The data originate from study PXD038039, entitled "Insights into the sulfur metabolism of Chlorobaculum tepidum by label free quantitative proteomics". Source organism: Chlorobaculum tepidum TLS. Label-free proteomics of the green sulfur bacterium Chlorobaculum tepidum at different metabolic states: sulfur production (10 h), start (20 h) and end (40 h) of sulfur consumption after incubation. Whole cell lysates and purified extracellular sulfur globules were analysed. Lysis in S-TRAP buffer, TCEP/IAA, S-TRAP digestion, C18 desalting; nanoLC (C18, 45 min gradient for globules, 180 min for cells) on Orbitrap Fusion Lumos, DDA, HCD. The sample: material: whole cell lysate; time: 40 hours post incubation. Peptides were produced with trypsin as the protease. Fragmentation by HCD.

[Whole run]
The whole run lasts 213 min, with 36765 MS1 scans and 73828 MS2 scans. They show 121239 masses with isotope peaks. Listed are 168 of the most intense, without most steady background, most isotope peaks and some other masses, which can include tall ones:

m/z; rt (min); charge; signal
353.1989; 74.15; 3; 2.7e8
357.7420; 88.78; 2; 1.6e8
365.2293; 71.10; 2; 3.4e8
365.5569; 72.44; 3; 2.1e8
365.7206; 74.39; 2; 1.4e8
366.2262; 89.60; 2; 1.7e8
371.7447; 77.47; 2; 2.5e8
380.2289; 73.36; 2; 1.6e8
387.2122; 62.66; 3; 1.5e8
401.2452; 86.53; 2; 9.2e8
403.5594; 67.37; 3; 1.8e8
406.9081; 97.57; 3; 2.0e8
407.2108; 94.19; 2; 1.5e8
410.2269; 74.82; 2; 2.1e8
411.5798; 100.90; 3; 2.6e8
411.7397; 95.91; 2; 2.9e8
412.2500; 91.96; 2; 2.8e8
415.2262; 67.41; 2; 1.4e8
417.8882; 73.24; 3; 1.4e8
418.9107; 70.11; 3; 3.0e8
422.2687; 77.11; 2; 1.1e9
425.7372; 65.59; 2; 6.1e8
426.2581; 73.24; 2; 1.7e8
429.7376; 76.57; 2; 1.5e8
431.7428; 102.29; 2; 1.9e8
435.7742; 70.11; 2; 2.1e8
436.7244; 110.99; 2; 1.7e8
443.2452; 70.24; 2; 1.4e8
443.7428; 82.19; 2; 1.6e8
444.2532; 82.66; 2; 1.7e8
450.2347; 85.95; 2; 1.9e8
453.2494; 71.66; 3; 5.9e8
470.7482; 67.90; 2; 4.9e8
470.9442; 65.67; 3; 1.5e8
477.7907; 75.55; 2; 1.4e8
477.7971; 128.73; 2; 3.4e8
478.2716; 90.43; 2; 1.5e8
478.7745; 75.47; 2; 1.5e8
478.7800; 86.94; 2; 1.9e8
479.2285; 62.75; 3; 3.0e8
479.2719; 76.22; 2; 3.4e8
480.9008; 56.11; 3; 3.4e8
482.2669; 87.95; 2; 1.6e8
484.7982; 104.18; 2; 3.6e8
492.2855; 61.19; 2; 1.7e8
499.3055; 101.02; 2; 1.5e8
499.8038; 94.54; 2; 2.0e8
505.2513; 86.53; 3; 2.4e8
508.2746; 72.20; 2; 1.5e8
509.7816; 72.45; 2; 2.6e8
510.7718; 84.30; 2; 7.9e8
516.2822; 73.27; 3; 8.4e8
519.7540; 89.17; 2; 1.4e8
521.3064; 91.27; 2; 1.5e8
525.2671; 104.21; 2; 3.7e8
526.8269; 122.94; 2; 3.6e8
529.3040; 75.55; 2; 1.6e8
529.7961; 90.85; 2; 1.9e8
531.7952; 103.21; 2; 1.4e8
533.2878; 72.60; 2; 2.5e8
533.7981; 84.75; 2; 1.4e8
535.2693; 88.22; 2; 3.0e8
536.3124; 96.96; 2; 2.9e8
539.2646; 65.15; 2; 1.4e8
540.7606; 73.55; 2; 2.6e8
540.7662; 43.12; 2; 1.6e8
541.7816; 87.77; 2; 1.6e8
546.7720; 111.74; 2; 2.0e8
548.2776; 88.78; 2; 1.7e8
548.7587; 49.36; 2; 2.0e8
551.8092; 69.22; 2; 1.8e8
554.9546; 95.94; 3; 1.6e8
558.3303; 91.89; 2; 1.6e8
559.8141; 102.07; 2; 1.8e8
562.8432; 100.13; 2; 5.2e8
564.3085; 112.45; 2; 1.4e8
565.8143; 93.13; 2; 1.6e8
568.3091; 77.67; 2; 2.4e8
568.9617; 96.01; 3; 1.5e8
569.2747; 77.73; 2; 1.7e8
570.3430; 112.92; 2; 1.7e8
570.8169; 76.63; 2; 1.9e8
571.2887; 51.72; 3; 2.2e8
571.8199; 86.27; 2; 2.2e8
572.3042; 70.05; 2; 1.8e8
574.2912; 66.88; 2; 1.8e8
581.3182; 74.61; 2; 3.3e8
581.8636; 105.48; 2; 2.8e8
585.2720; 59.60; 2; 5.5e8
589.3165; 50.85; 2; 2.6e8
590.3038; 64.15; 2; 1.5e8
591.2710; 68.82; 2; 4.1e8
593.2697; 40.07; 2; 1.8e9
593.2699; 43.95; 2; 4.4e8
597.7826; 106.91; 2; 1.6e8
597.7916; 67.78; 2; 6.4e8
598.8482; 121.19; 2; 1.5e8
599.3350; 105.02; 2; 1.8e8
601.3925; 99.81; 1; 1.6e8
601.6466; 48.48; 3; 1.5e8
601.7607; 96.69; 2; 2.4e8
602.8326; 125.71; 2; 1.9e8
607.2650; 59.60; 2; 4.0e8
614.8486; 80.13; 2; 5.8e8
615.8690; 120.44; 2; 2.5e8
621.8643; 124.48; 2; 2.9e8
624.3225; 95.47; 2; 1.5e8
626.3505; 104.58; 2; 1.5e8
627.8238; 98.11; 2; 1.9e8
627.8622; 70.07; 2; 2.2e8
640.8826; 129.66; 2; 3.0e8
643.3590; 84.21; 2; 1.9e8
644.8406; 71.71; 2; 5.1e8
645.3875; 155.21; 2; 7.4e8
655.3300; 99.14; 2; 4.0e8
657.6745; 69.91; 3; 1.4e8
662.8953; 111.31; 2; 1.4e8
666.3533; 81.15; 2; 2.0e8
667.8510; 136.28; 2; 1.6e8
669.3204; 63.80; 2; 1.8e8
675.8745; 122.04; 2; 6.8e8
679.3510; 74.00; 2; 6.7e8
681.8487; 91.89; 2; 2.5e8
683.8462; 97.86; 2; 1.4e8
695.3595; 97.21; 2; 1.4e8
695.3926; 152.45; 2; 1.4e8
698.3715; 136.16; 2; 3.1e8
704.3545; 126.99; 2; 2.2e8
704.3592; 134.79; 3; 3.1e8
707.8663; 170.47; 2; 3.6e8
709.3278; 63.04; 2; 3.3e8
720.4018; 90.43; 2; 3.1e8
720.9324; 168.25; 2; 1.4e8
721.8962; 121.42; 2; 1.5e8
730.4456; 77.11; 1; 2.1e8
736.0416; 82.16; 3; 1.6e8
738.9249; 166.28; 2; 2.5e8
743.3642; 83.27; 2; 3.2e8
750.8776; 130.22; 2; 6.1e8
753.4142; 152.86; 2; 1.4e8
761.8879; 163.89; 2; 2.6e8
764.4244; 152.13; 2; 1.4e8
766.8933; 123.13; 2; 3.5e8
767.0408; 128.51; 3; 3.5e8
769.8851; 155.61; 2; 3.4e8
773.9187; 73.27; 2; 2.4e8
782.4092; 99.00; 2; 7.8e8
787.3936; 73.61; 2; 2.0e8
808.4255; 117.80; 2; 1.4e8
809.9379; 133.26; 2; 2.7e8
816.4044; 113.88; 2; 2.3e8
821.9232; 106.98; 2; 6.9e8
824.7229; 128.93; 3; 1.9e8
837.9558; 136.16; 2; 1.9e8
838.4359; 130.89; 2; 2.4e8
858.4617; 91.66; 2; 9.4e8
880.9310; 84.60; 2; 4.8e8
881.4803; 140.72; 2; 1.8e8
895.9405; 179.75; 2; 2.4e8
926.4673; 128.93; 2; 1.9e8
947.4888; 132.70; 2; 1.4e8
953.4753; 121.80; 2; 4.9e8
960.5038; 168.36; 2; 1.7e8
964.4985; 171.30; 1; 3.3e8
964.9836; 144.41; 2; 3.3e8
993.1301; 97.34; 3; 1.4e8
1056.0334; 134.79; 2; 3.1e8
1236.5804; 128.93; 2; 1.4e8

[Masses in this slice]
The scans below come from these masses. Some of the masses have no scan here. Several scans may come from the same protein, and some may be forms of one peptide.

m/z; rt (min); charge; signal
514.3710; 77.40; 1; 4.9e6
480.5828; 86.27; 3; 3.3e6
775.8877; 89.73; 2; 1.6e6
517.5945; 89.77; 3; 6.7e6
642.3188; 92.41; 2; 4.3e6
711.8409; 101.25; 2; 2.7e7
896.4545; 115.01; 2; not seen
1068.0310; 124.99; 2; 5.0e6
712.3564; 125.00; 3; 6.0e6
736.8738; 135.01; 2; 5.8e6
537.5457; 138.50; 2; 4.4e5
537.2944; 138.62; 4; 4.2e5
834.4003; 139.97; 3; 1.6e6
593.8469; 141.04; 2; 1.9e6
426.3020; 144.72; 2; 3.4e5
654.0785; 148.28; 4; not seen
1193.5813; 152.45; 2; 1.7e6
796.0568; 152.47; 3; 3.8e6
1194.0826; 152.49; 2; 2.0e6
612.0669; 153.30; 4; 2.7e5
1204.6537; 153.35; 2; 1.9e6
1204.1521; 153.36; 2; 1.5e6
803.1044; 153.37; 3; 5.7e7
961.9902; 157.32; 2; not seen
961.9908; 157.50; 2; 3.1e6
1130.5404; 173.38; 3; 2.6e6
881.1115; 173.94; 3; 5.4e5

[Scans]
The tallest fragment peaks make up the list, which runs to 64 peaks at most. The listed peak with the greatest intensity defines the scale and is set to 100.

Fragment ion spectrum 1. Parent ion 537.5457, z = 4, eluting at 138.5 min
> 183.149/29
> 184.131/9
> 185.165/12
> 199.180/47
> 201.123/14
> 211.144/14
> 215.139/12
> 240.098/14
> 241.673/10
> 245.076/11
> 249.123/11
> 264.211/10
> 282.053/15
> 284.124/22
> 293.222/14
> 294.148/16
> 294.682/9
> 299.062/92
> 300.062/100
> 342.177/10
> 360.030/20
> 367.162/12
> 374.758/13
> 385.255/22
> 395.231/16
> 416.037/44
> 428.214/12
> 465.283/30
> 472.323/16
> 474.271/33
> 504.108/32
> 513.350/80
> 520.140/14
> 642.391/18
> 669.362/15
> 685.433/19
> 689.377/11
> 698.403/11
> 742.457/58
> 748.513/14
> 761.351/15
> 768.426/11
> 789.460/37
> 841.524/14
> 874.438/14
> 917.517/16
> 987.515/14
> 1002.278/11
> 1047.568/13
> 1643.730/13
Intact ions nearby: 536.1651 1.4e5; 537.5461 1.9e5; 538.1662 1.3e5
Best match: LLDM(ox)QKEILEQFEPIRK at M+1
Match confidence: probable, 90%
Fragment ions:
> 183.149/29 (?)
> 184.131/9 (?)
> 185.165/12 (?)
> 199.180/47 (a2)
> 201.123/14 (?)
> 211.144/14 (?)
> 215.139/12 (?)
> 240.098/14 (?)
> 241.673/10 (?)
> 245.076/11 (?)
> 249.123/11 (?)
> 264.211/10 (?)
> 282.053/15 (?)
> 284.124/22 (?)
> 293.222/14 (?)
> 294.148/16 (?)
> 294.682/9 (?)
> 299.062/92 (?)
> 300.062/100 (?)
> 342.177/10 (?)
> 360.030/20 (?)
> 367.162/12 (?)
> 374.758/13 (?)
> 385.255/22 (?)
> 395.231/16 (y6++)
> 416.037/44 (?)
> 428.214/12 (?)
> 465.283/30 (?)
> 472.323/16 (?)
> 474.271/33 (?)
> 504.108/32 (?)
> 513.350/80 (y4)
> 520.140/14 (?)
> 642.391/18 (y5)
> 669.362/15 (?)
> 685.433/19 (?)
> 689.377/11 (?)
> 698.403/11 (?)
> 742.457/58 (?)
> 748.513/14 (?)
> 761.351/15 (?)
> 768.426/11 (?)
> 789.460/37 (y6)
> 841.524/14 (?)
> 874.438/14 (b7)
> 917.517/16 (y7)
> 987.515/14 (b8)
> 1002.278/11 (?)
> 1047.568/13 (?)
> 1643.730/13 (?)

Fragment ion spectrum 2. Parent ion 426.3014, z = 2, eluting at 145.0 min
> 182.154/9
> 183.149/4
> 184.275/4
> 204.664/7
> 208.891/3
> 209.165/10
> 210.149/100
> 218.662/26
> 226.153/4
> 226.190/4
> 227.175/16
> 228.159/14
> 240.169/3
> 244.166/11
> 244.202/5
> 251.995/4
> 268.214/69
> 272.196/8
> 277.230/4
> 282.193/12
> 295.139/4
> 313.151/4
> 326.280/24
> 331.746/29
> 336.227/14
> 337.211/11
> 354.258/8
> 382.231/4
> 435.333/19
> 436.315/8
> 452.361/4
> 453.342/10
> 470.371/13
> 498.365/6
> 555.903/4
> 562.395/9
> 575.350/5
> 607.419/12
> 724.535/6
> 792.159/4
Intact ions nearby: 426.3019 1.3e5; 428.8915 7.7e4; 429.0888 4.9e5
Best match: no confident match

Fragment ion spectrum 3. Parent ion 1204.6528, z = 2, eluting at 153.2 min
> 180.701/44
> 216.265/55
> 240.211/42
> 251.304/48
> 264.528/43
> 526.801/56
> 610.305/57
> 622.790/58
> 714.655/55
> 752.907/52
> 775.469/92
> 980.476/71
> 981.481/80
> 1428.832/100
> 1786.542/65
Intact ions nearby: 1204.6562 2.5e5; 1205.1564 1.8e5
Best match: GNSIHTAGELPAVGSQLPAFTLVK at M+1
Match confidence: possible, 60%
Fragment ions:
> 180.701/44 (?)
> 216.265/55 (?)
> 240.211/42 (?)
> 251.304/48 (?)
> 264.528/43 (?)
> 526.801/56 (?)
> 610.305/57 (b6)
> 622.790/58 (?)
> 714.655/55 (?)
> 752.907/52 (?)
> 775.469/92 (y7)
> 980.476/71 (b10)
> 981.481/80 (b10 M+1)
> 1428.832/100 (?)
> 1786.542/65 (?)

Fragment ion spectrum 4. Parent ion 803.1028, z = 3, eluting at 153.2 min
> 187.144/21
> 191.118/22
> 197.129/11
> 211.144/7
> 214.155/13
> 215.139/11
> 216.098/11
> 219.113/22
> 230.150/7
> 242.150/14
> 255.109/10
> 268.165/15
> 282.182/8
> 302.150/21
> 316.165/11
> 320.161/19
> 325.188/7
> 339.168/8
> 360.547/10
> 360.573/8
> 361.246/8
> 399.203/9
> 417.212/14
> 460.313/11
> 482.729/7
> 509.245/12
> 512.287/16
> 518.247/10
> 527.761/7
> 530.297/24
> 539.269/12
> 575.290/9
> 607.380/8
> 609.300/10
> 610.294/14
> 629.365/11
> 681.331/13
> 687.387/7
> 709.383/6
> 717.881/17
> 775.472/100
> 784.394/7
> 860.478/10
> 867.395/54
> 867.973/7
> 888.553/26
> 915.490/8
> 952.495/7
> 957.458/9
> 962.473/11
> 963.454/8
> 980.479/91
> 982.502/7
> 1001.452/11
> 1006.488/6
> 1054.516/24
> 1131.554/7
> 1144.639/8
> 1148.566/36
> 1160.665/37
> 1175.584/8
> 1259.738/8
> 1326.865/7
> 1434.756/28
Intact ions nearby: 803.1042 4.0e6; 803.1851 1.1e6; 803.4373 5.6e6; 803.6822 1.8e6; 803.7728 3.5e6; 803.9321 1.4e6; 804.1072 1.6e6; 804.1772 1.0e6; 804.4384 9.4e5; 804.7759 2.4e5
Best match: GNSIHTAGELPAVGSQLPAFTLVK
Match confidence: confident, 99%
Fragment ions:
> 187.144/21 (internal TL-CO)
> 191.118/22 (internal AF-CO)
> 197.129/11 (internal TL-H2O)
> 211.144/7 (internal LP)
> 214.155/13 (internal QL-CO)
> 215.139/11 (internal TL)
> 216.098/11 (internal SQ)
> 219.113/22 (internal AF)
> 230.150/7 (?)
> 242.150/14 (internal QL)
> 255.109/10 (?)
> 268.165/15 (internal PAV)
> 282.182/8 (internal LPA)
> 302.150/21 (internal AFT-H2O)
> 316.165/11 (internal PAF)
> 320.161/19 (internal AFT)
> 325.188/7 (internal PAVG)
> 339.168/8 (?)
> 360.547/10 (?)
> 360.573/8 (?)
> 361.246/8 (?)
> 399.203/9 (?)
> 417.212/14 (internal PAFT)
> 460.313/11 (y4)
> 482.729/7 (?)
> 509.245/12 (b5)
> 512.287/16 (?)
> 518.247/10 (?)
> 527.761/7 (?)
> 530.297/24 (internal PAFTL)
> 539.269/12 (b11++)
> 575.290/9 (?)
> 607.380/8 (y5)
> 609.300/10 (?)
> 610.294/14 (b6)
> 629.365/11 (internal PAFTLV)
> 681.331/13 (b7)
> 687.387/7 (?)
> 709.383/6 (?)
> 717.881/17 (?)
> 775.472/100 (y7)
> 784.394/7 (?)
> 860.478/10 (?)
> 867.395/54 (b9)
> 867.973/7 (?)
> 888.553/26 (y8)
> 915.490/8 (?)
> 952.495/7 (?)
> 957.458/9 (?)
> 962.473/11 (b10-H2O)
> 963.454/8 (b10-NH3)
> 980.479/91 (b10)
> 982.502/7 (?)
> 1001.452/11 (?)
> 1006.488/6 (?)
> 1054.516/24 (?)
> 1131.554/7 (?)
> 1144.639/8 (?)
> 1148.566/36 (b12)
> 1160.665/37 (y11)
> 1175.584/8 (?)
> 1259.738/8 (y12)
> 1326.865/7 (?)
> 1434.756/28 (?)

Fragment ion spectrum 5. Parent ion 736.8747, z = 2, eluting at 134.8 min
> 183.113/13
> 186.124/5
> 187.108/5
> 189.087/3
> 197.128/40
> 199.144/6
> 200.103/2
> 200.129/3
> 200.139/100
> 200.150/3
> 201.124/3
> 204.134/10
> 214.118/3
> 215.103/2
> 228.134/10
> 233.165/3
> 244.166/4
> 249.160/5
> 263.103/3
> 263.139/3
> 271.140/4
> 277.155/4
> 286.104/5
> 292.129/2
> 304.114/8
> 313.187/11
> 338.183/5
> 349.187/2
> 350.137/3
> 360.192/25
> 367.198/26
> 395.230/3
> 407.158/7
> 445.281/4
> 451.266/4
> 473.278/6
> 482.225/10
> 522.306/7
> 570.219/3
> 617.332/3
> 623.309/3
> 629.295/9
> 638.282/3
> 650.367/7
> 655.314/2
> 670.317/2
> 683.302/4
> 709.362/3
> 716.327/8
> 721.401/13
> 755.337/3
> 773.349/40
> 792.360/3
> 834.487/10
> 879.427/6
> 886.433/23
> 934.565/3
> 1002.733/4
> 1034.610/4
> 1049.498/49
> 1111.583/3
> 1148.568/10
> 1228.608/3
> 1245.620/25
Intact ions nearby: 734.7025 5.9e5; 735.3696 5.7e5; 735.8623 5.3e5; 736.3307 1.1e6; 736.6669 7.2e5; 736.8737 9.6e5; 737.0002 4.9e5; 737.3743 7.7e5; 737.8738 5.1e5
Best match: NIPVYLGSFDYGK
Match confidence: confident, 99%
Fragment ions:
> 183.113/13 (?)
> 186.124/5 (y2-H2O)
> 187.108/5 (y2-NH3)
> 189.087/3 (?)
> 197.128/40 (internal PV)
> 199.144/6 (?)
> 200.103/2 (?)
> 200.129/3 (?)
> 200.139/100 (a2)
> 200.150/3 (?)
> 201.124/3 (?)
> 204.134/10 (y2)
> 214.118/3 (?)
> 215.103/2 (?)
> 228.134/10 (b2)
> 233.165/3 (?)
> 244.166/4 (?)
> 249.160/5 (internal YL-CO)
> 263.103/3 (internal FD)
> 263.139/3 (internal VY)
> 271.140/4 (?)
> 277.155/4 (internal YL)
> 286.104/5 (?)
> 292.129/2 (internal GSF)
> 304.114/8 (?)
> 313.187/11 (?)
> 338.183/5 (?)
> 349.187/2 (y3-H2O)
> 350.137/3 (internal SFD)
> 360.192/25 (internal PVY)
> 367.198/26 (y3)
> 395.230/3 (?)
> 407.158/7 (internal GSFD)
> 445.281/4 (?)
> 451.266/4 (?)
> 473.278/6 (internal IPVY)
> 482.225/10 (y4)
> 522.306/7 (?)
> 570.219/3 (?)
> 617.332/3 (internal PVYLGS)
> 623.309/3 (y11++)
> 629.295/9 (y5)
> 638.282/3 (?)
> 650.367/7 (?)
> 655.314/2 (?)
> 670.317/2 (?)
> 683.302/4 (?)
> 709.362/3 (?)
> 716.327/8 (y6)
> 721.401/13 (?)
> 755.337/3 (y7-H2O)
> 773.349/40 (y7)
> 792.360/3 (?)
> 834.487/10 (?)
> 879.427/6 (?)
> 886.433/23 (y8)
> 934.565/3 (?)
> 1002.733/4 (?)
> 1034.610/4 (?)
> 1049.498/49 (y9)
> 1111.583/3 (?)
> 1148.568/10 (y10)
> 1228.608/3 (?)
> 1245.620/25 (y11)

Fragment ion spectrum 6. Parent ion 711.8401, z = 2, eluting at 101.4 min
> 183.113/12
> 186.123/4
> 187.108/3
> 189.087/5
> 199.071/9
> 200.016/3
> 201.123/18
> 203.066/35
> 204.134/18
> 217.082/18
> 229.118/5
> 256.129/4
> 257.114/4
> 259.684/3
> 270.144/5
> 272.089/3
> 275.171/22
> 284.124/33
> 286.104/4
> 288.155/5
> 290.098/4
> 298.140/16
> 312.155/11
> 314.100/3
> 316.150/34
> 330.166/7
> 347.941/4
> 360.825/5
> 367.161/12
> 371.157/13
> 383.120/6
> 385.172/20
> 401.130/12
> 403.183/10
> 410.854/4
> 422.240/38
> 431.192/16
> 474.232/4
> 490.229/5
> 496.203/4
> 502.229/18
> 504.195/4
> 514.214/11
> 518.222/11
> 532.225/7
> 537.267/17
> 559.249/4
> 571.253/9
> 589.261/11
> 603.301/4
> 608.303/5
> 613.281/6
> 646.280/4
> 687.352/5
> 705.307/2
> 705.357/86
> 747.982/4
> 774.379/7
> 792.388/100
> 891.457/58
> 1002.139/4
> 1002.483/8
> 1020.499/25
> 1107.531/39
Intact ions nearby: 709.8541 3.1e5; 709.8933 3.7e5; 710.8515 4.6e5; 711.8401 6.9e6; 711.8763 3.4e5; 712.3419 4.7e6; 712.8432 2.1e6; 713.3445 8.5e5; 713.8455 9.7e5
Best match: SDLSEVSPADFAGK
Match confidence: confident, 99%
Fragment ions:
> 183.113/12 (internal LS-H2O)
> 186.123/4 (y2-H2O)
> 187.108/3 (y2-NH3)
> 189.087/5 (internal SE-CO)
> 199.071/9 (internal SE-H2O)
> 200.016/3 (?)
> 201.123/18 (internal LS)
> 203.066/35 (b2)
> 204.134/18 (y2)
> 217.082/18 (internal SE)
> 229.118/5 (internal DL)
> 256.129/4 (internal SPA)
> 257.114/4 (?)
> 259.684/3 (?)
> 270.144/5 (?)
> 272.089/3 (?)
> 275.171/22 (y3)
> 284.124/33 (internal PAD)
> 286.104/4 (?)
> 288.155/5 (a3)
> 290.098/4 (?)
> 298.140/16 (b3-H2O)
> 312.155/11 (internal LSE-H2O)
> 314.100/3 (?)
> 316.150/34 (b3)
> 330.166/7 (internal LSE)
> 347.941/4 (?)
> 360.825/5 (?)
> 367.161/12 (?)
> 371.157/13 (internal SPAD)
> 383.120/6 (?)
> 385.172/20 (b4-H2O)
> 401.130/12 (?)
> 403.183/10 (b4)
> 410.854/4 (?)
> 422.240/38 (y4)
> 431.192/16 (internal PADF)
> 474.232/4 (?)
> 490.229/5 (?)
> 496.203/4 (?)
> 502.229/18 (internal PADFA)
> 504.195/4 (?)
> 514.214/11 (b5-H2O)
> 518.222/11 (?)
> 532.225/7 (b5)
> 537.267/17 (y5)
> 559.249/4 (internal PADFAG)
> 571.253/9 (?)
> 589.261/11 (?)
> 603.301/4 (?)
> 608.303/5 (y6)
> 613.281/6 (b6-H2O)
> 646.280/4 (?)
> 687.352/5 (y7-H2O)
> 705.307/2 (?)
> 705.357/86 (y7)
> 747.982/4 (?)
> 774.379/7 (y8-H2O)
> 792.388/100 (y8)
> 891.457/58 (y9)
> 1002.139/4 (?)
> 1002.483/8 (y10-H2O)
> 1020.499/25 (y10)
> 1107.531/39 (y11)

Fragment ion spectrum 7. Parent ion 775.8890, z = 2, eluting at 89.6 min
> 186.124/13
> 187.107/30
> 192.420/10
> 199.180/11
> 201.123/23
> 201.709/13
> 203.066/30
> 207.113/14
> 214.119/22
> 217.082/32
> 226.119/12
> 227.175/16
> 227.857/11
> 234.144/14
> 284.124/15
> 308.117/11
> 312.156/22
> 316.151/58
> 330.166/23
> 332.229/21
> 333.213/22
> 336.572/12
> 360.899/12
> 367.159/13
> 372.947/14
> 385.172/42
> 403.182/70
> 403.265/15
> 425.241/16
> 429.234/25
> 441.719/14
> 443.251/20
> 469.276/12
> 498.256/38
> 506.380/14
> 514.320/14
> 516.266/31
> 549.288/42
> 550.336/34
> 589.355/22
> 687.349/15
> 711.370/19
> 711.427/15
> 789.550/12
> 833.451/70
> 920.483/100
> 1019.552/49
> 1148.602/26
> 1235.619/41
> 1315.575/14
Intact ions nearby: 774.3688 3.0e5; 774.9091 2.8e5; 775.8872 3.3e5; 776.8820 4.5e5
Compared with scan 6, the neutral mass is about 128.10 Da heavier. Recurring here: that scan's b2, b3 and b4. Shifted by that mass: scan 6's y2 to 332.229 (y3 here), y3 to 403.265 (y4 here), y4 to 550.336 (y5 here), y7 to 833.451 (y8 here), y8 to 920.483 (y9 here).
Best match: SDLSEVSPADFAGKK
Match confidence: confident, 99%
Fragment ions:
> 186.124/13 (internal GK)
> 187.107/30 (internal VS)
> 192.420/10 (?)
> 199.180/11 (?)
> 201.123/23 (internal LS)
> 201.709/13 (?)
> 203.066/30 (b2)
> 207.113/14 (?)
> 214.119/22 (?)
> 217.082/32 (internal SE)
> 226.119/12 (?)
> 227.175/16 (?)
> 227.857/11 (?)
> 234.144/14 (?)
> 284.124/15 (internal PAD)
> 308.117/11 (?)
> 312.156/22 (internal LSE-H2O)
> 316.151/58 (b3)
> 330.166/23 (internal LSE)
> 332.229/21 (y3)
> 333.213/22 (?)
> 336.572/12 (?)
> 360.899/12 (?)
> 367.159/13 (?)
> 372.947/14 (?)
> 385.172/42 (b4-H2O)
> 403.182/70 (b4)
> 403.265/15 (y4)
> 425.241/16 (?)
> 429.234/25 (internal LSEV)
> 441.719/14 (?)
> 443.251/20 (?)
> 469.276/12 (?)
> 498.256/38 (?)
> 506.380/14 (?)
> 514.320/14 (?)
> 516.266/31 (?)
> 549.288/42 (?)
> 550.336/34 (y5)
> 589.355/22 (?)
> 687.349/15 (?)
> 711.370/19 (?)
> 711.427/15 (?)
> 789.550/12 (?)
> 833.451/70 (y8)
> 920.483/100 (y9)
> 1019.552/49 (y10)
> 1148.602/26 (y11)
> 1235.619/41 (y12)
> 1315.575/14 (?)

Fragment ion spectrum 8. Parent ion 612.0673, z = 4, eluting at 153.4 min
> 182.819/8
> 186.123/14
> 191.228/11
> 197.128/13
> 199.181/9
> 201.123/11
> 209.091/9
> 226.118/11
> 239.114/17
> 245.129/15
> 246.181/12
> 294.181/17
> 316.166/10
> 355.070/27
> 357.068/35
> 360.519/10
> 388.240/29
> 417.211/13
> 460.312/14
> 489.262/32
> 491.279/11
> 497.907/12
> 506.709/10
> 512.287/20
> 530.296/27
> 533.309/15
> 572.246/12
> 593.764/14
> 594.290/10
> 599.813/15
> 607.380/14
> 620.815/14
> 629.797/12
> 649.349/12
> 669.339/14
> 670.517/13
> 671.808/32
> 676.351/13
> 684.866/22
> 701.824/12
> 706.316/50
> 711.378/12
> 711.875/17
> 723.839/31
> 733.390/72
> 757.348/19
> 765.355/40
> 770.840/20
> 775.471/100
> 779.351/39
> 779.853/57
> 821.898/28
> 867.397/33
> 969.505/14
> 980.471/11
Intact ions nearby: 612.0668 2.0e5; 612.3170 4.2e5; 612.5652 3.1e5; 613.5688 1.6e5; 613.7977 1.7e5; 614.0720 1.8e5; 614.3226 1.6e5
Best match: unknown

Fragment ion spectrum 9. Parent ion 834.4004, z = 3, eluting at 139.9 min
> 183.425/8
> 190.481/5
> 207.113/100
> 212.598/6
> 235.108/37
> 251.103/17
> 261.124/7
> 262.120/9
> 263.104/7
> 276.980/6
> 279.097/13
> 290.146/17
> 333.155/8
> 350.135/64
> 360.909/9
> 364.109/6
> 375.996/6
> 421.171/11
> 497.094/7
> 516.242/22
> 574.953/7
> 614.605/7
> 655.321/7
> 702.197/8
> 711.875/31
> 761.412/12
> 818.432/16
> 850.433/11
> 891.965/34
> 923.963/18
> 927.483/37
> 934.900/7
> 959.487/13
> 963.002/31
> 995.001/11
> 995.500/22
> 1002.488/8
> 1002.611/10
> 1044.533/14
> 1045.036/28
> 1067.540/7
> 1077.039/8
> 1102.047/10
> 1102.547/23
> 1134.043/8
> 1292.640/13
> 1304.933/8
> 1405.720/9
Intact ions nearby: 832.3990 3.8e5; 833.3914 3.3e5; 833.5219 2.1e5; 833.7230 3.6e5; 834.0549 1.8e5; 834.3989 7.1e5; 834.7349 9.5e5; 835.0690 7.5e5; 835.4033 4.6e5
Best match: SFDYAAFNVLM(ox)QNQAIRPEDR
Match confidence: probable, 90%
Fragment ions:
> 183.425/8 (?)
> 190.481/5 (?)
> 207.113/100 (a2)
> 212.598/6 (?)
> 235.108/37 (b2)
> 251.103/17 (internal DY-CO)
> 261.124/7 (?)
> 262.120/9 (internal FN)
> 263.104/7 (internal FD)
> 276.980/6 (?)
> 279.097/13 (internal DY)
> 290.146/17 (y2)
> 333.155/8 (internal AFN)
> 350.135/64 (b3)
> 360.909/9 (?)
> 364.109/6 (?)
> 375.996/6 (?)
> 421.171/11 (internal DYAA)
> 497.094/7 (?)
> 516.242/22 (y4)
> 574.953/7 (?)
> 614.605/7 (?)
> 655.321/7 (y5-NH3)
> 702.197/8 (?)
> 711.875/31 (?)
> 761.412/12 (?)
> 818.432/16 (y14-CH4SO++)
> 850.433/11 (y14++)
> 891.965/34 (y15-CH4SO++)
> 923.963/18 (y15++)
> 927.483/37 (y16-CH4SO++)
> 934.900/7 (?)
> 959.487/13 (y16++)
> 963.002/31 (y17-CH4SO++)
> 995.001/11 (y17++)
> 995.500/22 (y17++ M+1)
> 1002.488/8 (?)
> 1002.611/10 (?)
> 1044.533/14 (?)
> 1045.036/28 (?)
> 1067.540/7 (y18-H2O++)
> 1077.039/8 (?)
> 1102.047/10 (y19-CH4SO++)
> 1102.547/23 (y19-CH4SO++ M+1)
> 1134.043/8 (y19++)
> 1292.640/13 (?)
> 1304.933/8 (?)
> 1405.720/9 (?)

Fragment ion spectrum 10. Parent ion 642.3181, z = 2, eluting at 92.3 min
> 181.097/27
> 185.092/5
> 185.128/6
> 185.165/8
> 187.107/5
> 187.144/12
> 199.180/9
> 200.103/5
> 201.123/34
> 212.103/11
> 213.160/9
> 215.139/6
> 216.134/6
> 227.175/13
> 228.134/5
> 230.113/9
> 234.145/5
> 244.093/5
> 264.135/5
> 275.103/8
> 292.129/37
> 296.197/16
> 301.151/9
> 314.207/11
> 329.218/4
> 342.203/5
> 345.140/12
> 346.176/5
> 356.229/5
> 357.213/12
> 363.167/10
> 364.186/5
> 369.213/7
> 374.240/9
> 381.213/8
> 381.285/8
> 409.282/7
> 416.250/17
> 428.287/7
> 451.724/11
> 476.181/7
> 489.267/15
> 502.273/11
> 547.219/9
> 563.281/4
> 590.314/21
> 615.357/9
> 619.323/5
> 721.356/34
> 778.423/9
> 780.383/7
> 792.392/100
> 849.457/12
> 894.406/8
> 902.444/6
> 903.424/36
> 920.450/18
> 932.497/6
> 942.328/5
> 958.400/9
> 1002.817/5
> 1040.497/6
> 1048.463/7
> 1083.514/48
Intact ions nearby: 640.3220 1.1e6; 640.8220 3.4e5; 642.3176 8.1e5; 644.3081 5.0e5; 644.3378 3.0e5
Best match: SIYQAMTDQVK
Match confidence: confident, 99%
Fragment ions:
> 181.097/27 (?)
> 185.092/5 (?)
> 185.128/6 (?)
> 185.165/8 (?)
> 187.107/5 (?)
> 187.144/12 (?)
> 199.180/9 (?)
> 200.103/5 (internal QA)
> 201.123/34 (b2)
> 212.103/11 (?)
> 213.160/9 (?)
> 215.139/6 (?)
> 216.134/6 (?)
> 227.175/13 (?)
> 228.134/5 (internal QV)
> 230.113/9 (?)
> 234.145/5 (?)
> 244.093/5 (internal DQ)
> 264.135/5 (internal YQ-CO)
> 275.103/8 (?)
> 292.129/37 (internal YQ)
> 296.197/16 (?)
> 301.151/9 (?)
> 314.207/11 (?)
> 329.218/4 (?)
> 342.203/5 (?)
> 345.140/12 (internal TDQ)
> 346.176/5 (b3-H2O)
> 356.229/5 (y3-H2O)
> 357.213/12 (y3-NH3)
> 363.167/10 (internal YQA)
> 364.186/5 (b3)
> 369.213/7 (?)
> 374.240/9 (y3)
> 381.213/8 (?)
> 381.285/8 (?)
> 409.282/7 (?)
> 416.250/17 (?)
> 428.287/7 (?)
> 451.724/11 (y8-H2O++)
> 476.181/7 (internal MTDQ)
> 489.267/15 (y4)
> 502.273/11 (?)
> 547.219/9 (?)
> 563.281/4 (b5)
> 590.314/21 (y5)
> 615.357/9 (?)
> 619.323/5 (?)
> 721.356/34 (y6)
> 778.423/9 (?)
> 780.383/7 (?)
> 792.392/100 (y7)
> 849.457/12 (?)
> 894.406/8 (?)
> 902.444/6 (y8-H2O)
> 903.424/36 (y8-NH3)
> 920.450/18 (y8)
> 932.497/6 (?)
> 942.328/5 (?)
> 958.400/9 (?)
> 1002.817/5 (?)
> 1040.497/6 (?)
> 1048.463/7 (?)
> 1083.514/48 (y9)

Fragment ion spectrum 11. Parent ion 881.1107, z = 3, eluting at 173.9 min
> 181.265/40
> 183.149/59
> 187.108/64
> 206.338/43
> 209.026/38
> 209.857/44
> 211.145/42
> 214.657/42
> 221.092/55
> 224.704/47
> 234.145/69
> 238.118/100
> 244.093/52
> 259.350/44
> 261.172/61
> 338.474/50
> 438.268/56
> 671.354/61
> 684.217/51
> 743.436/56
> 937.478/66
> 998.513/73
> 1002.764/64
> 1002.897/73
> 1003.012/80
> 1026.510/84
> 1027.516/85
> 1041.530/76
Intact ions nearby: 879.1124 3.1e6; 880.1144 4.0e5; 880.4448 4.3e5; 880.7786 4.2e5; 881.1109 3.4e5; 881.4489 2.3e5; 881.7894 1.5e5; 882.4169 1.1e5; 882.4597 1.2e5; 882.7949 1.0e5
Best match: no peptide assigned

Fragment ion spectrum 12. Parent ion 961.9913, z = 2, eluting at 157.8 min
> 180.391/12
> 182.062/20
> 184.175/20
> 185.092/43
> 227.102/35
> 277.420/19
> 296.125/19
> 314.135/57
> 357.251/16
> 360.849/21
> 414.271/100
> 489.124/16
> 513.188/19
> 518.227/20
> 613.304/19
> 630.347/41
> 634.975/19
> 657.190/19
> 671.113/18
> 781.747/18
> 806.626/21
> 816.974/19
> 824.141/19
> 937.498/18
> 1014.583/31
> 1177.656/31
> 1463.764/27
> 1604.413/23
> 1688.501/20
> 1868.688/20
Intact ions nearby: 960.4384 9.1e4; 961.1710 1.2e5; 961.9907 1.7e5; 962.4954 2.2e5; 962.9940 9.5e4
Best match: SPEFGLDYGLTITDGPLK
Match confidence: probable, 90%
Fragment ions:
> 180.391/12 (?)
> 182.062/20 (?)
> 184.175/20 (?)
> 185.092/43 (b2)
> 227.102/35 (internal PE)
> 277.420/19 (?)
> 296.125/19 (b3-H2O)
> 314.135/57 (b3)
> 357.251/16 (y3)
> 360.849/21 (?)
> 414.271/100 (y4)
> 489.124/16 (?)
> 513.188/19 (?)
> 518.227/20 (b5)
> 613.304/19 (b6-H2O)
> 630.347/41 (y6)
> 634.975/19 (?)
> 657.190/19 (?)
> 671.113/18 (?)
> 781.747/18 (?)
> 806.626/21 (?)
> 816.974/19 (?)
> 824.141/19 (?)
> 937.498/18 (?)
> 1014.583/31 (y10)
> 1177.656/31 (y11)
> 1463.764/27 (?)
> 1604.413/23 (?)
> 1688.501/20 (?)
> 1868.688/20 (?)

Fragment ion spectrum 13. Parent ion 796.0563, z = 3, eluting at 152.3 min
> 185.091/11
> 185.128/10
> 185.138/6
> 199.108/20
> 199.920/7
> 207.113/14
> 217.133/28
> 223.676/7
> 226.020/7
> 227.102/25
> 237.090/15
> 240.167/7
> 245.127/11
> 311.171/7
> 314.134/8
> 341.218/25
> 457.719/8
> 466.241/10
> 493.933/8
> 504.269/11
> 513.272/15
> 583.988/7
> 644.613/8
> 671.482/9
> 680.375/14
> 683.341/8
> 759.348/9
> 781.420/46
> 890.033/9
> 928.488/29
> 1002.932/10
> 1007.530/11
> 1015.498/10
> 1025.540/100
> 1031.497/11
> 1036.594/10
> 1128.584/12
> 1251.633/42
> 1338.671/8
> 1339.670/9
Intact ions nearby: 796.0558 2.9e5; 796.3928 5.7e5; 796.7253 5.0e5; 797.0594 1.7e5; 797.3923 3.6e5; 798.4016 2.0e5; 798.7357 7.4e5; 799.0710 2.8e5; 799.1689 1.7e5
Best match: ALGSVDTDAAFSPEPFTTLYQR
Match confidence: probable, 90%
Fragment ions:
> 185.091/11 (internal SP)
> 185.128/10 (b2)
> 185.138/6 (?)
> 199.108/20 (internal PE-CO)
> 199.920/7 (?)
> 207.113/14 (?)
> 217.133/28 (internal PF-CO)
> 223.676/7 (?)
> 226.020/7 (?)
> 227.102/25 (internal PE)
> 237.090/15 (?)
> 240.167/7 (?)
> 245.127/11 (internal PF)
> 311.171/7 (b4-H2O)
> 314.134/8 (internal SPE)
> 341.218/25 (?)
> 457.719/8 (?)
> 466.241/10 (y3)
> 493.933/8 (?)
> 504.269/11 (y8-H2O++)
> 513.272/15 (y8++)
> 583.988/7 (?)
> 644.613/8 (?)
> 671.482/9 (?)
> 680.375/14 (y5)
> 683.341/8 (?)
> 759.348/9 (b8)
> 781.420/46 (y6)
> 890.033/9 (?)
> 928.488/29 (y7)
> 1002.932/10 (?)
> 1007.530/11 (y8-H2O)
> 1015.498/10 (?)
> 1025.540/100 (y8)
> 1031.497/11 (?)
> 1036.594/10 (?)
> 1128.584/12 (?)
> 1251.633/42 (y10)
> 1338.671/8 (y11)
> 1339.670/9 (y11 M+1)

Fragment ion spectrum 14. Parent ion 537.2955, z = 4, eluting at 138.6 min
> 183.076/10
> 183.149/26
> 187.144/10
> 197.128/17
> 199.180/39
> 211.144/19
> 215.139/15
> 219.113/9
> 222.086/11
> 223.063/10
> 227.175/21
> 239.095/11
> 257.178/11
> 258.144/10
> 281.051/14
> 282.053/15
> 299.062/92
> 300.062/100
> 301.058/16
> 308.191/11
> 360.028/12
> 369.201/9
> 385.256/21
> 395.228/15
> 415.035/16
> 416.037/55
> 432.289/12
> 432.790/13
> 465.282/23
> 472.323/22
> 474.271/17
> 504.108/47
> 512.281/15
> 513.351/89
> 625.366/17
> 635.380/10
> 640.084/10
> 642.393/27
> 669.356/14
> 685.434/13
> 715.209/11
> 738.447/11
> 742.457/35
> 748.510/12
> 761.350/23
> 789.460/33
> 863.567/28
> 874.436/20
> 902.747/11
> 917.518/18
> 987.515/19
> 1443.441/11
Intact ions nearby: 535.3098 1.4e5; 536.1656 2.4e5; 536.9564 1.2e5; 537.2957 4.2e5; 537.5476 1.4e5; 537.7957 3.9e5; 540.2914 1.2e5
Best match: LLDM(ox)QKEILEQFEPIRK
Match confidence: probable, 90%
Fragment ions:
> 183.076/10 (?)
> 183.149/26 (?)
> 187.144/10 (?)
> 197.128/17 (?)
> 199.180/39 (a2)
> 211.144/19 (?)
> 215.139/15 (?)
> 219.113/9 (?)
> 222.086/11 (?)
> 223.063/10 (?)
> 227.175/21 (b2)
> 239.095/11 (?)
> 257.178/11 (y4++)
> 258.144/10 (?)
> 281.051/14 (?)
> 282.053/15 (?)
> 299.062/92 (?)
> 300.062/100 (?)
> 301.058/16 (?)
> 308.191/11 (?)
> 360.028/12 (?)
> 369.201/9 (?)
> 385.256/21 (?)
> 395.228/15 (?)
> 415.035/16 (?)
> 416.037/55 (?)
> 432.289/12 (?)
> 432.790/13 (?)
> 465.282/23 (?)
> 472.323/22 (?)
> 474.271/17 (?)
> 504.108/47 (?)
> 512.281/15 (?)
> 513.351/89 (y4)
> 625.366/17 (y5-NH3)
> 635.380/10 (?)
> 640.084/10 (?)
> 642.393/27 (y5)
> 669.356/14 (?)
> 685.434/13 (?)
> 715.209/11 (?)
> 738.447/11 (?)
> 742.457/35 (?)
> 748.510/12 (?)
> 761.350/23 (?)
> 789.460/33 (y6)
> 863.567/28 (?)
> 874.436/20 (b7)
> 902.747/11 (?)
> 917.518/18 (y7)
> 987.515/19 (b8)
> 1443.441/11 (?)

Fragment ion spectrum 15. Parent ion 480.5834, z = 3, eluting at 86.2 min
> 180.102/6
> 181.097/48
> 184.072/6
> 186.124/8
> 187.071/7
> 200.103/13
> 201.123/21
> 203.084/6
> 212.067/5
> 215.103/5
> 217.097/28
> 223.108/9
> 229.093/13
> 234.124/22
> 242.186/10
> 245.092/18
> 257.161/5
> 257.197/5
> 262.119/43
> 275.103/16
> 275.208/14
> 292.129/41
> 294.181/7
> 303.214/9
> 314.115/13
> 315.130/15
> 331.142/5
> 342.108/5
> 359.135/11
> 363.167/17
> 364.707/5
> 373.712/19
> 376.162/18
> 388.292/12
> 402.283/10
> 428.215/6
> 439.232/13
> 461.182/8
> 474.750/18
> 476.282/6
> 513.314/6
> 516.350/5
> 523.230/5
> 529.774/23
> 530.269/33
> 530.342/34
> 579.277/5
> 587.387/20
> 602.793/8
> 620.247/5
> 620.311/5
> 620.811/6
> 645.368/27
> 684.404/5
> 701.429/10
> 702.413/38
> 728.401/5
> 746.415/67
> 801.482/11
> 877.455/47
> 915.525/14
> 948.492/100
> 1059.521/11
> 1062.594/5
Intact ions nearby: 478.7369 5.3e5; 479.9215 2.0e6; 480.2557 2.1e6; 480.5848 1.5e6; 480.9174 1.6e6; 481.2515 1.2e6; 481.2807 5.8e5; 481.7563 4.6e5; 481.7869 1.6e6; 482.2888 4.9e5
Against scan 10, this peptide measures about 156.11 Da heavier. The peaks in common include that scan's b2. Moved by the same mass: that scan's y3 to 530.342 (y4 here), y4 to 645.368 (y5 here), y5 to 746.415 (y6 here), y6 to 877.455 (y7 here), y7 to 948.492 (y8 here).
Best match: SIYQAMTDQVKR
Match confidence: confident, 99%
Fragment ions:
> 180.102/6 (?)
> 181.097/48 (?)
> 184.072/6 (?)
> 186.124/8 (?)
> 187.071/7 (?)
> 200.103/13 (internal QA)
> 201.123/21 (b2)
> 203.084/6 (internal AM)
> 212.067/5 (?)
> 215.103/5 (?)
> 217.097/28 (?)
> 223.108/9 (?)
> 229.093/13 (?)
> 234.124/22 (?)
> 242.186/10 (?)
> 245.092/18 (?)
> 257.161/5 (y4-NH3++)
> 257.197/5 (?)
> 262.119/43 (?)
> 275.103/16 (?)
> 275.208/14 (?)
> 292.129/41 (internal YQ)
> 294.181/7 (?)
> 303.214/9 (y2)
> 314.115/13 (?)
> 315.130/15 (?)
> 331.142/5 (internal QAM)
> 342.108/5 (?)
> 359.135/11 (?)
> 363.167/17 (internal YQA)
> 364.707/5 (y6-H2O++)
> 373.712/19 (y6++)
> 376.162/18 (?)
> 388.292/12 (?)
> 402.283/10 (y3)
> 428.215/6 (?)
> 439.232/13 (y7++)
> 461.182/8 (?)
> 474.750/18 (y8++)
> 476.282/6 (?)
> 513.314/6 (y4-NH3)
> 516.350/5 (?)
> 523.230/5 (?)
> 529.774/23 (y9-H2O++)
> 530.269/33 (y9-NH3++)
> 530.342/34 (y4)
> 579.277/5 (?)
> 587.387/20 (?)
> 602.793/8 (?)
> 620.247/5 (?)
> 620.311/5 (y10++)
> 620.811/6 (y10++ M+1)
> 645.368/27 (y5)
> 684.404/5 (?)
> 701.429/10 (?)
> 702.413/38 (?)
> 728.401/5 (y6-H2O)
> 746.415/67 (y6)
> 801.482/11 (?)
> 877.455/47 (y7)
> 915.525/14 (?)
> 948.492/100 (y8)
> 1059.521/11 (y9-NH3)
> 1062.594/5 (?)

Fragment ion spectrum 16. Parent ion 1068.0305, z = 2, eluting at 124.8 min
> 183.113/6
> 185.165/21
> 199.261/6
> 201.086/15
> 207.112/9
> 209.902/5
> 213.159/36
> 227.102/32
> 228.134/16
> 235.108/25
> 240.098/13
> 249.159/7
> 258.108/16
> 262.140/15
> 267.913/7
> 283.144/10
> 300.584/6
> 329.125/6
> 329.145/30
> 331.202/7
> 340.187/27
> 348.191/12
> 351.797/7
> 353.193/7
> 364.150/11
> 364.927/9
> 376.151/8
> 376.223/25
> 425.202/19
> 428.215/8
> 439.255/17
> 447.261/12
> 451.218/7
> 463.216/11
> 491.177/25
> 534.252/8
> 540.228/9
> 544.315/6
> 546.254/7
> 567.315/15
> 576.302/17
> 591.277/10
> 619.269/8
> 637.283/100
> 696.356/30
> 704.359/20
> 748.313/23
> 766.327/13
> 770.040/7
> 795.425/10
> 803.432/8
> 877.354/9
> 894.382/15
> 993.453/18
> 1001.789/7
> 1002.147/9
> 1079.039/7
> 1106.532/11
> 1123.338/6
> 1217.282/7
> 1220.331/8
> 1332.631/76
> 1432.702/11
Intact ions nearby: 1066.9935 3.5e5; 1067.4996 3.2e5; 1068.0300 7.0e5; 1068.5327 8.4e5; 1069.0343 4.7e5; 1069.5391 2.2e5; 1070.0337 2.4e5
Best match: VLYAEQVPEIVQEPDYDK
Match confidence: confident, 99%
Fragment ions:
> 183.113/6 (?)
> 185.165/21 (a2)
> 199.261/6 (?)
> 201.086/15 (internal AE)
> 207.112/9 (internal YA-CO)
> 209.902/5 (?)
> 213.159/36 (b2)
> 227.102/32 (internal PE)
> 228.134/16 (internal QV)
> 235.108/25 (internal YA)
> 240.098/13 (internal EQ-H2O)
> 249.159/7 (?)
> 258.108/16 (internal EQ)
> 262.140/15 (y2)
> 267.913/7 (?)
> 283.144/10 (?)
> 300.584/6 (?)
> 329.125/6 (?)
> 329.145/30 (internal AEQ)
> 331.202/7 (?)
> 340.187/27 (internal PEI)
> 348.191/12 (internal LYA)
> 351.797/7 (?)
> 353.193/7 (?)
> 364.150/11 (internal YAE)
> 364.927/9 (?)
> 376.151/8 (internal PDY)
> 376.223/25 (b3)
> 425.202/19 (y3)
> 428.215/8 (internal AEQV)
> 439.255/17 (internal VPEI)
> 447.261/12 (b4)
> 451.218/7 (?)
> 463.216/11 (?)
> 491.177/25 (internal PDYD)
> 534.252/8 (?)
> 540.228/9 (y4)
> 544.315/6 (?)
> 546.254/7 (?)
> 567.315/15 (internal PEIVQ)
> 576.302/17 (b5)
> 591.277/10 (?)
> 619.269/8 (y5-H2O)
> 637.283/100 (y5)
> 696.356/30 (internal PEIVQE)
> 704.359/20 (b6)
> 748.313/23 (y6-H2O)
> 766.327/13 (y6)
> 770.040/7 (?)
> 795.425/10 (?)
> 803.432/8 (b7)
> 877.354/9 (y7-NH3)
> 894.382/15 (y7)
> 993.453/18 (y8)
> 1001.789/7 (?)
> 1002.147/9 (?)
> 1079.039/7 (?)
> 1106.532/11 (y9)
> 1123.338/6 (?)
> 1217.282/7 (?)
> 1220.331/8 (?)
> 1332.631/76 (y11)
> 1432.702/11 (?)

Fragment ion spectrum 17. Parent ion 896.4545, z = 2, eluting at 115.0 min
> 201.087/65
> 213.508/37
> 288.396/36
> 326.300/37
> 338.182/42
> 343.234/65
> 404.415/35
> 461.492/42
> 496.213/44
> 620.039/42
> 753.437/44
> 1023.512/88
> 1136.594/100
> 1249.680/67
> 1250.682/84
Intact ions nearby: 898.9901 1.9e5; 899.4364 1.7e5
Best match: AEVNEILKEEGLEYR
Match confidence: probable, 90%
Fragment ions:
> 201.087/65 (b2)
> 213.508/37 (?)
> 288.396/36 (?)
> 326.300/37 (?)
> 338.182/42 (y2)
> 343.234/65 (?)
> 404.415/35 (?)
> 461.492/42 (?)
> 496.213/44 (?)
> 620.039/42 (?)
> 753.437/44 (?)
> 1023.512/88 (y8)
> 1136.594/100 (y9)
> 1249.680/67 (y10)
> 1250.682/84 (y10 M+1)

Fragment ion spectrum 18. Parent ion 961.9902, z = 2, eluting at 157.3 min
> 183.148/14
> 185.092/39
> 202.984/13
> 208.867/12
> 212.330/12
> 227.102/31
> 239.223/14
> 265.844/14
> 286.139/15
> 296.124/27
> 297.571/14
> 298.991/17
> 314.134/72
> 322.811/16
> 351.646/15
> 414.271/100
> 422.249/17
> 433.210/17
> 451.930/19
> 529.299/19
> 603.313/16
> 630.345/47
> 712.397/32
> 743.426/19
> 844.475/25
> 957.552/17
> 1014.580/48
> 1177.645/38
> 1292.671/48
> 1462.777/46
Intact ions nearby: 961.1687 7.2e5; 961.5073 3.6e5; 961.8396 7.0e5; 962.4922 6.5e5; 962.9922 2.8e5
Same precursor as scan 12. The peaks in common include scan 12's b2, b3, y4, y6, y10 and y11.
Best match: SPEFGLDYGLTITDGPLK
Match confidence: confident, 99%
Fragment ions:
> 183.148/14 (?)
> 185.092/39 (b2)
> 202.984/13 (?)
> 208.867/12 (?)
> 212.330/12 (?)
> 227.102/31 (internal PE)
> 239.223/14 (?)
> 265.844/14 (?)
> 286.139/15 (a3)
> 296.124/27 (b3-H2O)
> 297.571/14 (?)
> 298.991/17 (?)
> 314.134/72 (b3)
> 322.811/16 (?)
> 351.646/15 (?)
> 414.271/100 (y4)
> 422.249/17 (?)
> 433.210/17 (internal FGLD)
> 451.930/19 (?)
> 529.299/19 (y5)
> 603.313/16 (?)
> 630.345/47 (y6)
> 712.397/32 (?)
> 743.426/19 (y7)
> 844.475/25 (y8)
> 957.552/17 (y9)
> 1014.580/48 (y10)
> 1177.645/38 (y11)
> 1292.671/48 (y12)
> 1462.777/46 (y14)

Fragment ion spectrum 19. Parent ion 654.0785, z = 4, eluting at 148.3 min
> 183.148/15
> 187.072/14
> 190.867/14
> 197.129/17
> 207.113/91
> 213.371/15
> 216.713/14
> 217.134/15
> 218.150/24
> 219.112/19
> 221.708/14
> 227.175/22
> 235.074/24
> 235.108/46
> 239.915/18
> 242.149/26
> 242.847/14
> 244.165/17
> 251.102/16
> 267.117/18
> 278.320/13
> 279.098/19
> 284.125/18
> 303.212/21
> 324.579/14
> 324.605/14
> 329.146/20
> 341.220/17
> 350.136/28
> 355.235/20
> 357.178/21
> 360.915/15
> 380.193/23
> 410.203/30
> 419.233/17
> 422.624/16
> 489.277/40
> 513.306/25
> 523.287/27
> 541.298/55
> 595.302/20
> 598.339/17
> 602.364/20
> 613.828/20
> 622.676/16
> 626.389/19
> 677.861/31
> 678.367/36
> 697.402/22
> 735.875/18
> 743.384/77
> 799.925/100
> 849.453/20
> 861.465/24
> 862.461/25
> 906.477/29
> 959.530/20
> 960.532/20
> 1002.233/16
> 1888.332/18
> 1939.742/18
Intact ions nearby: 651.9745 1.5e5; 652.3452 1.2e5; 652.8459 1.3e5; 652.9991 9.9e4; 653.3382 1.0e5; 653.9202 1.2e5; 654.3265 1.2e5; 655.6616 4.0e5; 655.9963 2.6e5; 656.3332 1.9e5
Relative to scan 9, this peptide measures about 112.11 Da heavier. Recurring here: scan 9's b2 and b3. Moved by the same mass, divided by the ion's charge: that scan's y14++ to 906.477 (y15++ here).
Best match: SFDYAAFNVLMQNQAIRPEDRK
Match confidence: probable, 90%
Fragment ions:
> 183.148/15 (?)
> 187.072/14 (?)
> 190.867/14 (?)
> 197.129/17 (?)
> 207.113/91 (a2)
> 213.371/15 (?)
> 216.713/14 (?)
> 217.134/15 (?)
> 218.150/24 (?)
> 219.112/19 (?)
> 221.708/14 (?)
> 227.175/22 (?)
> 235.074/24 (?)
> 235.108/46 (b2)
> 239.915/18 (?)
> 242.149/26 (?)
> 242.847/14 (?)
> 244.165/17 (?)
> 251.102/16 (?)
> 267.117/18 (?)
> 278.320/13 (?)
> 279.098/19 (?)
> 284.125/18 (?)
> 303.212/21 (y2)
> 324.579/14 (?)
> 324.605/14 (?)
> 329.146/20 (?)
> 341.220/17 (?)
> 350.136/28 (b3)
> 355.235/20 (?)
> 357.178/21 (?)
> 360.915/15 (?)
> 380.193/23 (?)
> 410.203/30 (?)
> 419.233/17 (?)
> 422.624/16 (?)
> 489.277/40 (?)
> 513.306/25 (?)
> 523.287/27 (?)
> 541.298/55 (?)
> 595.302/20 (?)
> 598.339/17 (?)
> 602.364/20 (?)
> 613.828/20 (y10++)
> 622.676/16 (?)
> 626.389/19 (?)
> 677.861/31 (y11++)
> 678.367/36 (y11++ M+1)
> 697.402/22 (?)
> 735.875/18 (?)
> 743.384/77 (y12++)
> 799.925/100 (y13++)
> 849.453/20 (y14++)
> 861.465/24 (?)
> 862.461/25 (?)
> 906.477/29 (y15++)
> 959.530/20 (?)
> 960.532/20 (?)
> 1002.233/16 (?)
> 1888.332/18 (?)
> 1939.742/18 (?)

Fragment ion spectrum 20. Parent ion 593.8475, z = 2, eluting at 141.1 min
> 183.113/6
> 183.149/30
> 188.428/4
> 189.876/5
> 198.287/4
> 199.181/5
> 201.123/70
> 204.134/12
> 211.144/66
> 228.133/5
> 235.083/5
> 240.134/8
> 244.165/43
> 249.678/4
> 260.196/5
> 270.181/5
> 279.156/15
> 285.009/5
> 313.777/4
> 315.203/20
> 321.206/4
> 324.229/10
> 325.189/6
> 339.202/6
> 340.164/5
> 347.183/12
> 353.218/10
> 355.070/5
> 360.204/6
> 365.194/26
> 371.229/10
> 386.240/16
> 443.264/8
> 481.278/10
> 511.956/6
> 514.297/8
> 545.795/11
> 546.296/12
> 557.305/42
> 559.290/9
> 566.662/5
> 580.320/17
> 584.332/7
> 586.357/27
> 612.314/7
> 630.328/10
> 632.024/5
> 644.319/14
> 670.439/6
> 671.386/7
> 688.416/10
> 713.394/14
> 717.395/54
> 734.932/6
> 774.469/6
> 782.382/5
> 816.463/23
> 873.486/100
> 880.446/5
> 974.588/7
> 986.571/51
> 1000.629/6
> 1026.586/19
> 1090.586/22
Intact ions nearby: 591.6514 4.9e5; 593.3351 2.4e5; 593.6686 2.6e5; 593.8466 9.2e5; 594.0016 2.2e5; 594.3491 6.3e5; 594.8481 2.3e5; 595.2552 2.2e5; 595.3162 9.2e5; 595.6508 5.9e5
Best match: SIIGVMSLAAPK
Match confidence: confident, 99%
Fragment ions:
> 183.113/6 (b2-H2O)
> 183.149/30 (?)
> 188.428/4 (?)
> 189.876/5 (?)
> 198.287/4 (?)
> 199.181/5 (?)
> 201.123/70 (b2)
> 204.134/12 (?)
> 211.144/66 (?)
> 228.133/5 (?)
> 235.083/5 (?)
> 240.134/8 (internal AAP)
> 244.165/43 (y2)
> 249.678/4 (?)
> 260.196/5 (?)
> 270.181/5 (internal IGV)
> 279.156/15 (?)
> 285.009/5 (?)
> 313.777/4 (?)
> 315.203/20 (y3)
> 321.206/4 (?)
> 324.229/10 (?)
> 325.189/6 (?)
> 339.202/6 (?)
> 340.164/5 (?)
> 347.183/12 (?)
> 353.218/10 (b4-H2O)
> 355.070/5 (?)
> 360.204/6 (?)
> 365.194/26 (?)
> 371.229/10 (b4)
> 386.240/16 (y4)
> 443.264/8 (?)
> 481.278/10 (?)
> 511.956/6 (?)
> 514.297/8 (?)
> 545.795/11 (?)
> 546.296/12 (?)
> 557.305/42 (?)
> 559.290/9 (?)
> 566.662/5 (?)
> 580.320/17 (?)
> 584.332/7 (?)
> 586.357/27 (y6)
> 612.314/7 (?)
> 630.328/10 (?)
> 632.024/5 (?)
> 644.319/14 (?)
> 670.439/6 (?)
> 671.386/7 (?)
> 688.416/10 (?)
> 713.394/14 (?)
> 717.395/54 (y7)
> 734.932/6 (?)
> 774.469/6 (?)
> 782.382/5 (?)
> 816.463/23 (y8)
> 873.486/100 (y9)
> 880.446/5 (?)
> 974.588/7 (?)
> 986.571/51 (y10)
> 1000.629/6 (?)
> 1026.586/19 (?)
> 1090.586/22 (?)

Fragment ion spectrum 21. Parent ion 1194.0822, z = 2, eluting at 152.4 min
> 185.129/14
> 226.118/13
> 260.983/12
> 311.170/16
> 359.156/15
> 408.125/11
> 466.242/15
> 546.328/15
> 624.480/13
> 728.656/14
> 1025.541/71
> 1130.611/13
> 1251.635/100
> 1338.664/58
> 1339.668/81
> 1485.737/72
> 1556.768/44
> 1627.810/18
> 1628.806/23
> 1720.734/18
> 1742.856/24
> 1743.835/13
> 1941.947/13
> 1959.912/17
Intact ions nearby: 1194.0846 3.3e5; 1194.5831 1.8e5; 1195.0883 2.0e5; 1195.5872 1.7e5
Best match: ALGSVDTDAAFSPEPFTTLYQR at M+1
Match confidence: probable, 90%
Fragment ions:
> 185.129/14 (b2)
> 226.118/13 (?)
> 260.983/12 (?)
> 311.170/16 (b4-H2O)
> 359.156/15 (internal GSVD)
> 408.125/11 (?)
> 466.242/15 (y3)
> 546.328/15 (?)
> 624.480/13 (?)
> 728.656/14 (?)
> 1025.541/71 (y8)
> 1130.611/13 (?)
> 1251.635/100 (y10)
> 1338.664/58 (y11)
> 1339.668/81 (y11 M+1)
> 1485.737/72 (y12)
> 1556.768/44 (y13)
> 1627.810/18 (y14)
> 1628.806/23 (y14 M+1)
> 1720.734/18 (?)
> 1742.856/24 (?)
> 1743.835/13 (?)
> 1941.947/13 (?)
> 1959.912/17 (?)

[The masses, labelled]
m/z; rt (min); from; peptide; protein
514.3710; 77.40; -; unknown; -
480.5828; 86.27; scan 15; SIYQAMTDQVKR; treS
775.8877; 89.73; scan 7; SDLSEVSPADFAGKK; tpx
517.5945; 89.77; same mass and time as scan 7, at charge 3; SDLSEVSPADFAGKK; tpx
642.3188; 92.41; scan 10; SIYQAMTDQVK; treS
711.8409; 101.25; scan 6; SDLSEVSPADFAGK; tpx
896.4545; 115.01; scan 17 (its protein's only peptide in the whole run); AEVNEILKEEGLEYR; Succinate/fumarate oxidoreductase, putative (Q8KAW1) (rests on one peptide)
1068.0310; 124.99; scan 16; VLYAEQVPEIVQEPDYDK; tpx
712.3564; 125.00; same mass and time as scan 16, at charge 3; VLYAEQVPEIVQEPDYDK; tpx
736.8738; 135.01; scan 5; NIPVYLGSFDYGK; treS
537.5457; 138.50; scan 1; LLDM(ox)QKEILEQFEPIRK at M+1; treS
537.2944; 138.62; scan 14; LLDM(ox)QKEILEQFEPIRK; treS
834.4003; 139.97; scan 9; SFDYAAFNVLM(ox)QNQAIRPEDR; treS
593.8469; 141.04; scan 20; SIIGVMSLAAPK; ptsH
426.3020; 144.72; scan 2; unknown; -
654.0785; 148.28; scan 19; SFDYAAFNVLMQNQAIRPEDRK; treS
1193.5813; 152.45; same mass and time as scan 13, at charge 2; ALGSVDTDAAFSPEPFTTLYQR; treS
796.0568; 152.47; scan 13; ALGSVDTDAAFSPEPFTTLYQR; treS
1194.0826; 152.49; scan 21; ALGSVDTDAAFSPEPFTTLYQR at M+1; treS
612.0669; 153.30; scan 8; unknown; -
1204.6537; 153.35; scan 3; GNSIHTAGELPAVGSQLPAFTLVK at M+1 (uncertain); tpx, if the peptide is right
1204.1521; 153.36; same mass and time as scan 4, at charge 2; GNSIHTAGELPAVGSQLPAFTLVK; tpx
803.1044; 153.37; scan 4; GNSIHTAGELPAVGSQLPAFTLVK; tpx
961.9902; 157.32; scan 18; SPEFGLDYGLTITDGPLK; tpx
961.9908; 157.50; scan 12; SPEFGLDYGLTITDGPLK; tpx
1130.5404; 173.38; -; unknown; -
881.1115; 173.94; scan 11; unknown; -

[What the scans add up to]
- Scans 1, 5, 9, 10, 13, 14, 15, 19 and 21: 7 peptides of Maltokinase (treS, Q8KAR7). These scans cover residues 779-791, 879-912, 935-951 and 1009-1030 of its 1108 residues.
- Scans 4, 6, 7, 12, 16 and 18: 5 peptides of Thiol peroxidase (tpx, Q8KED5). These scans cover residues 10-48, 112-129 and 145-162 of its 168 residues. Scan 3 may belong here too.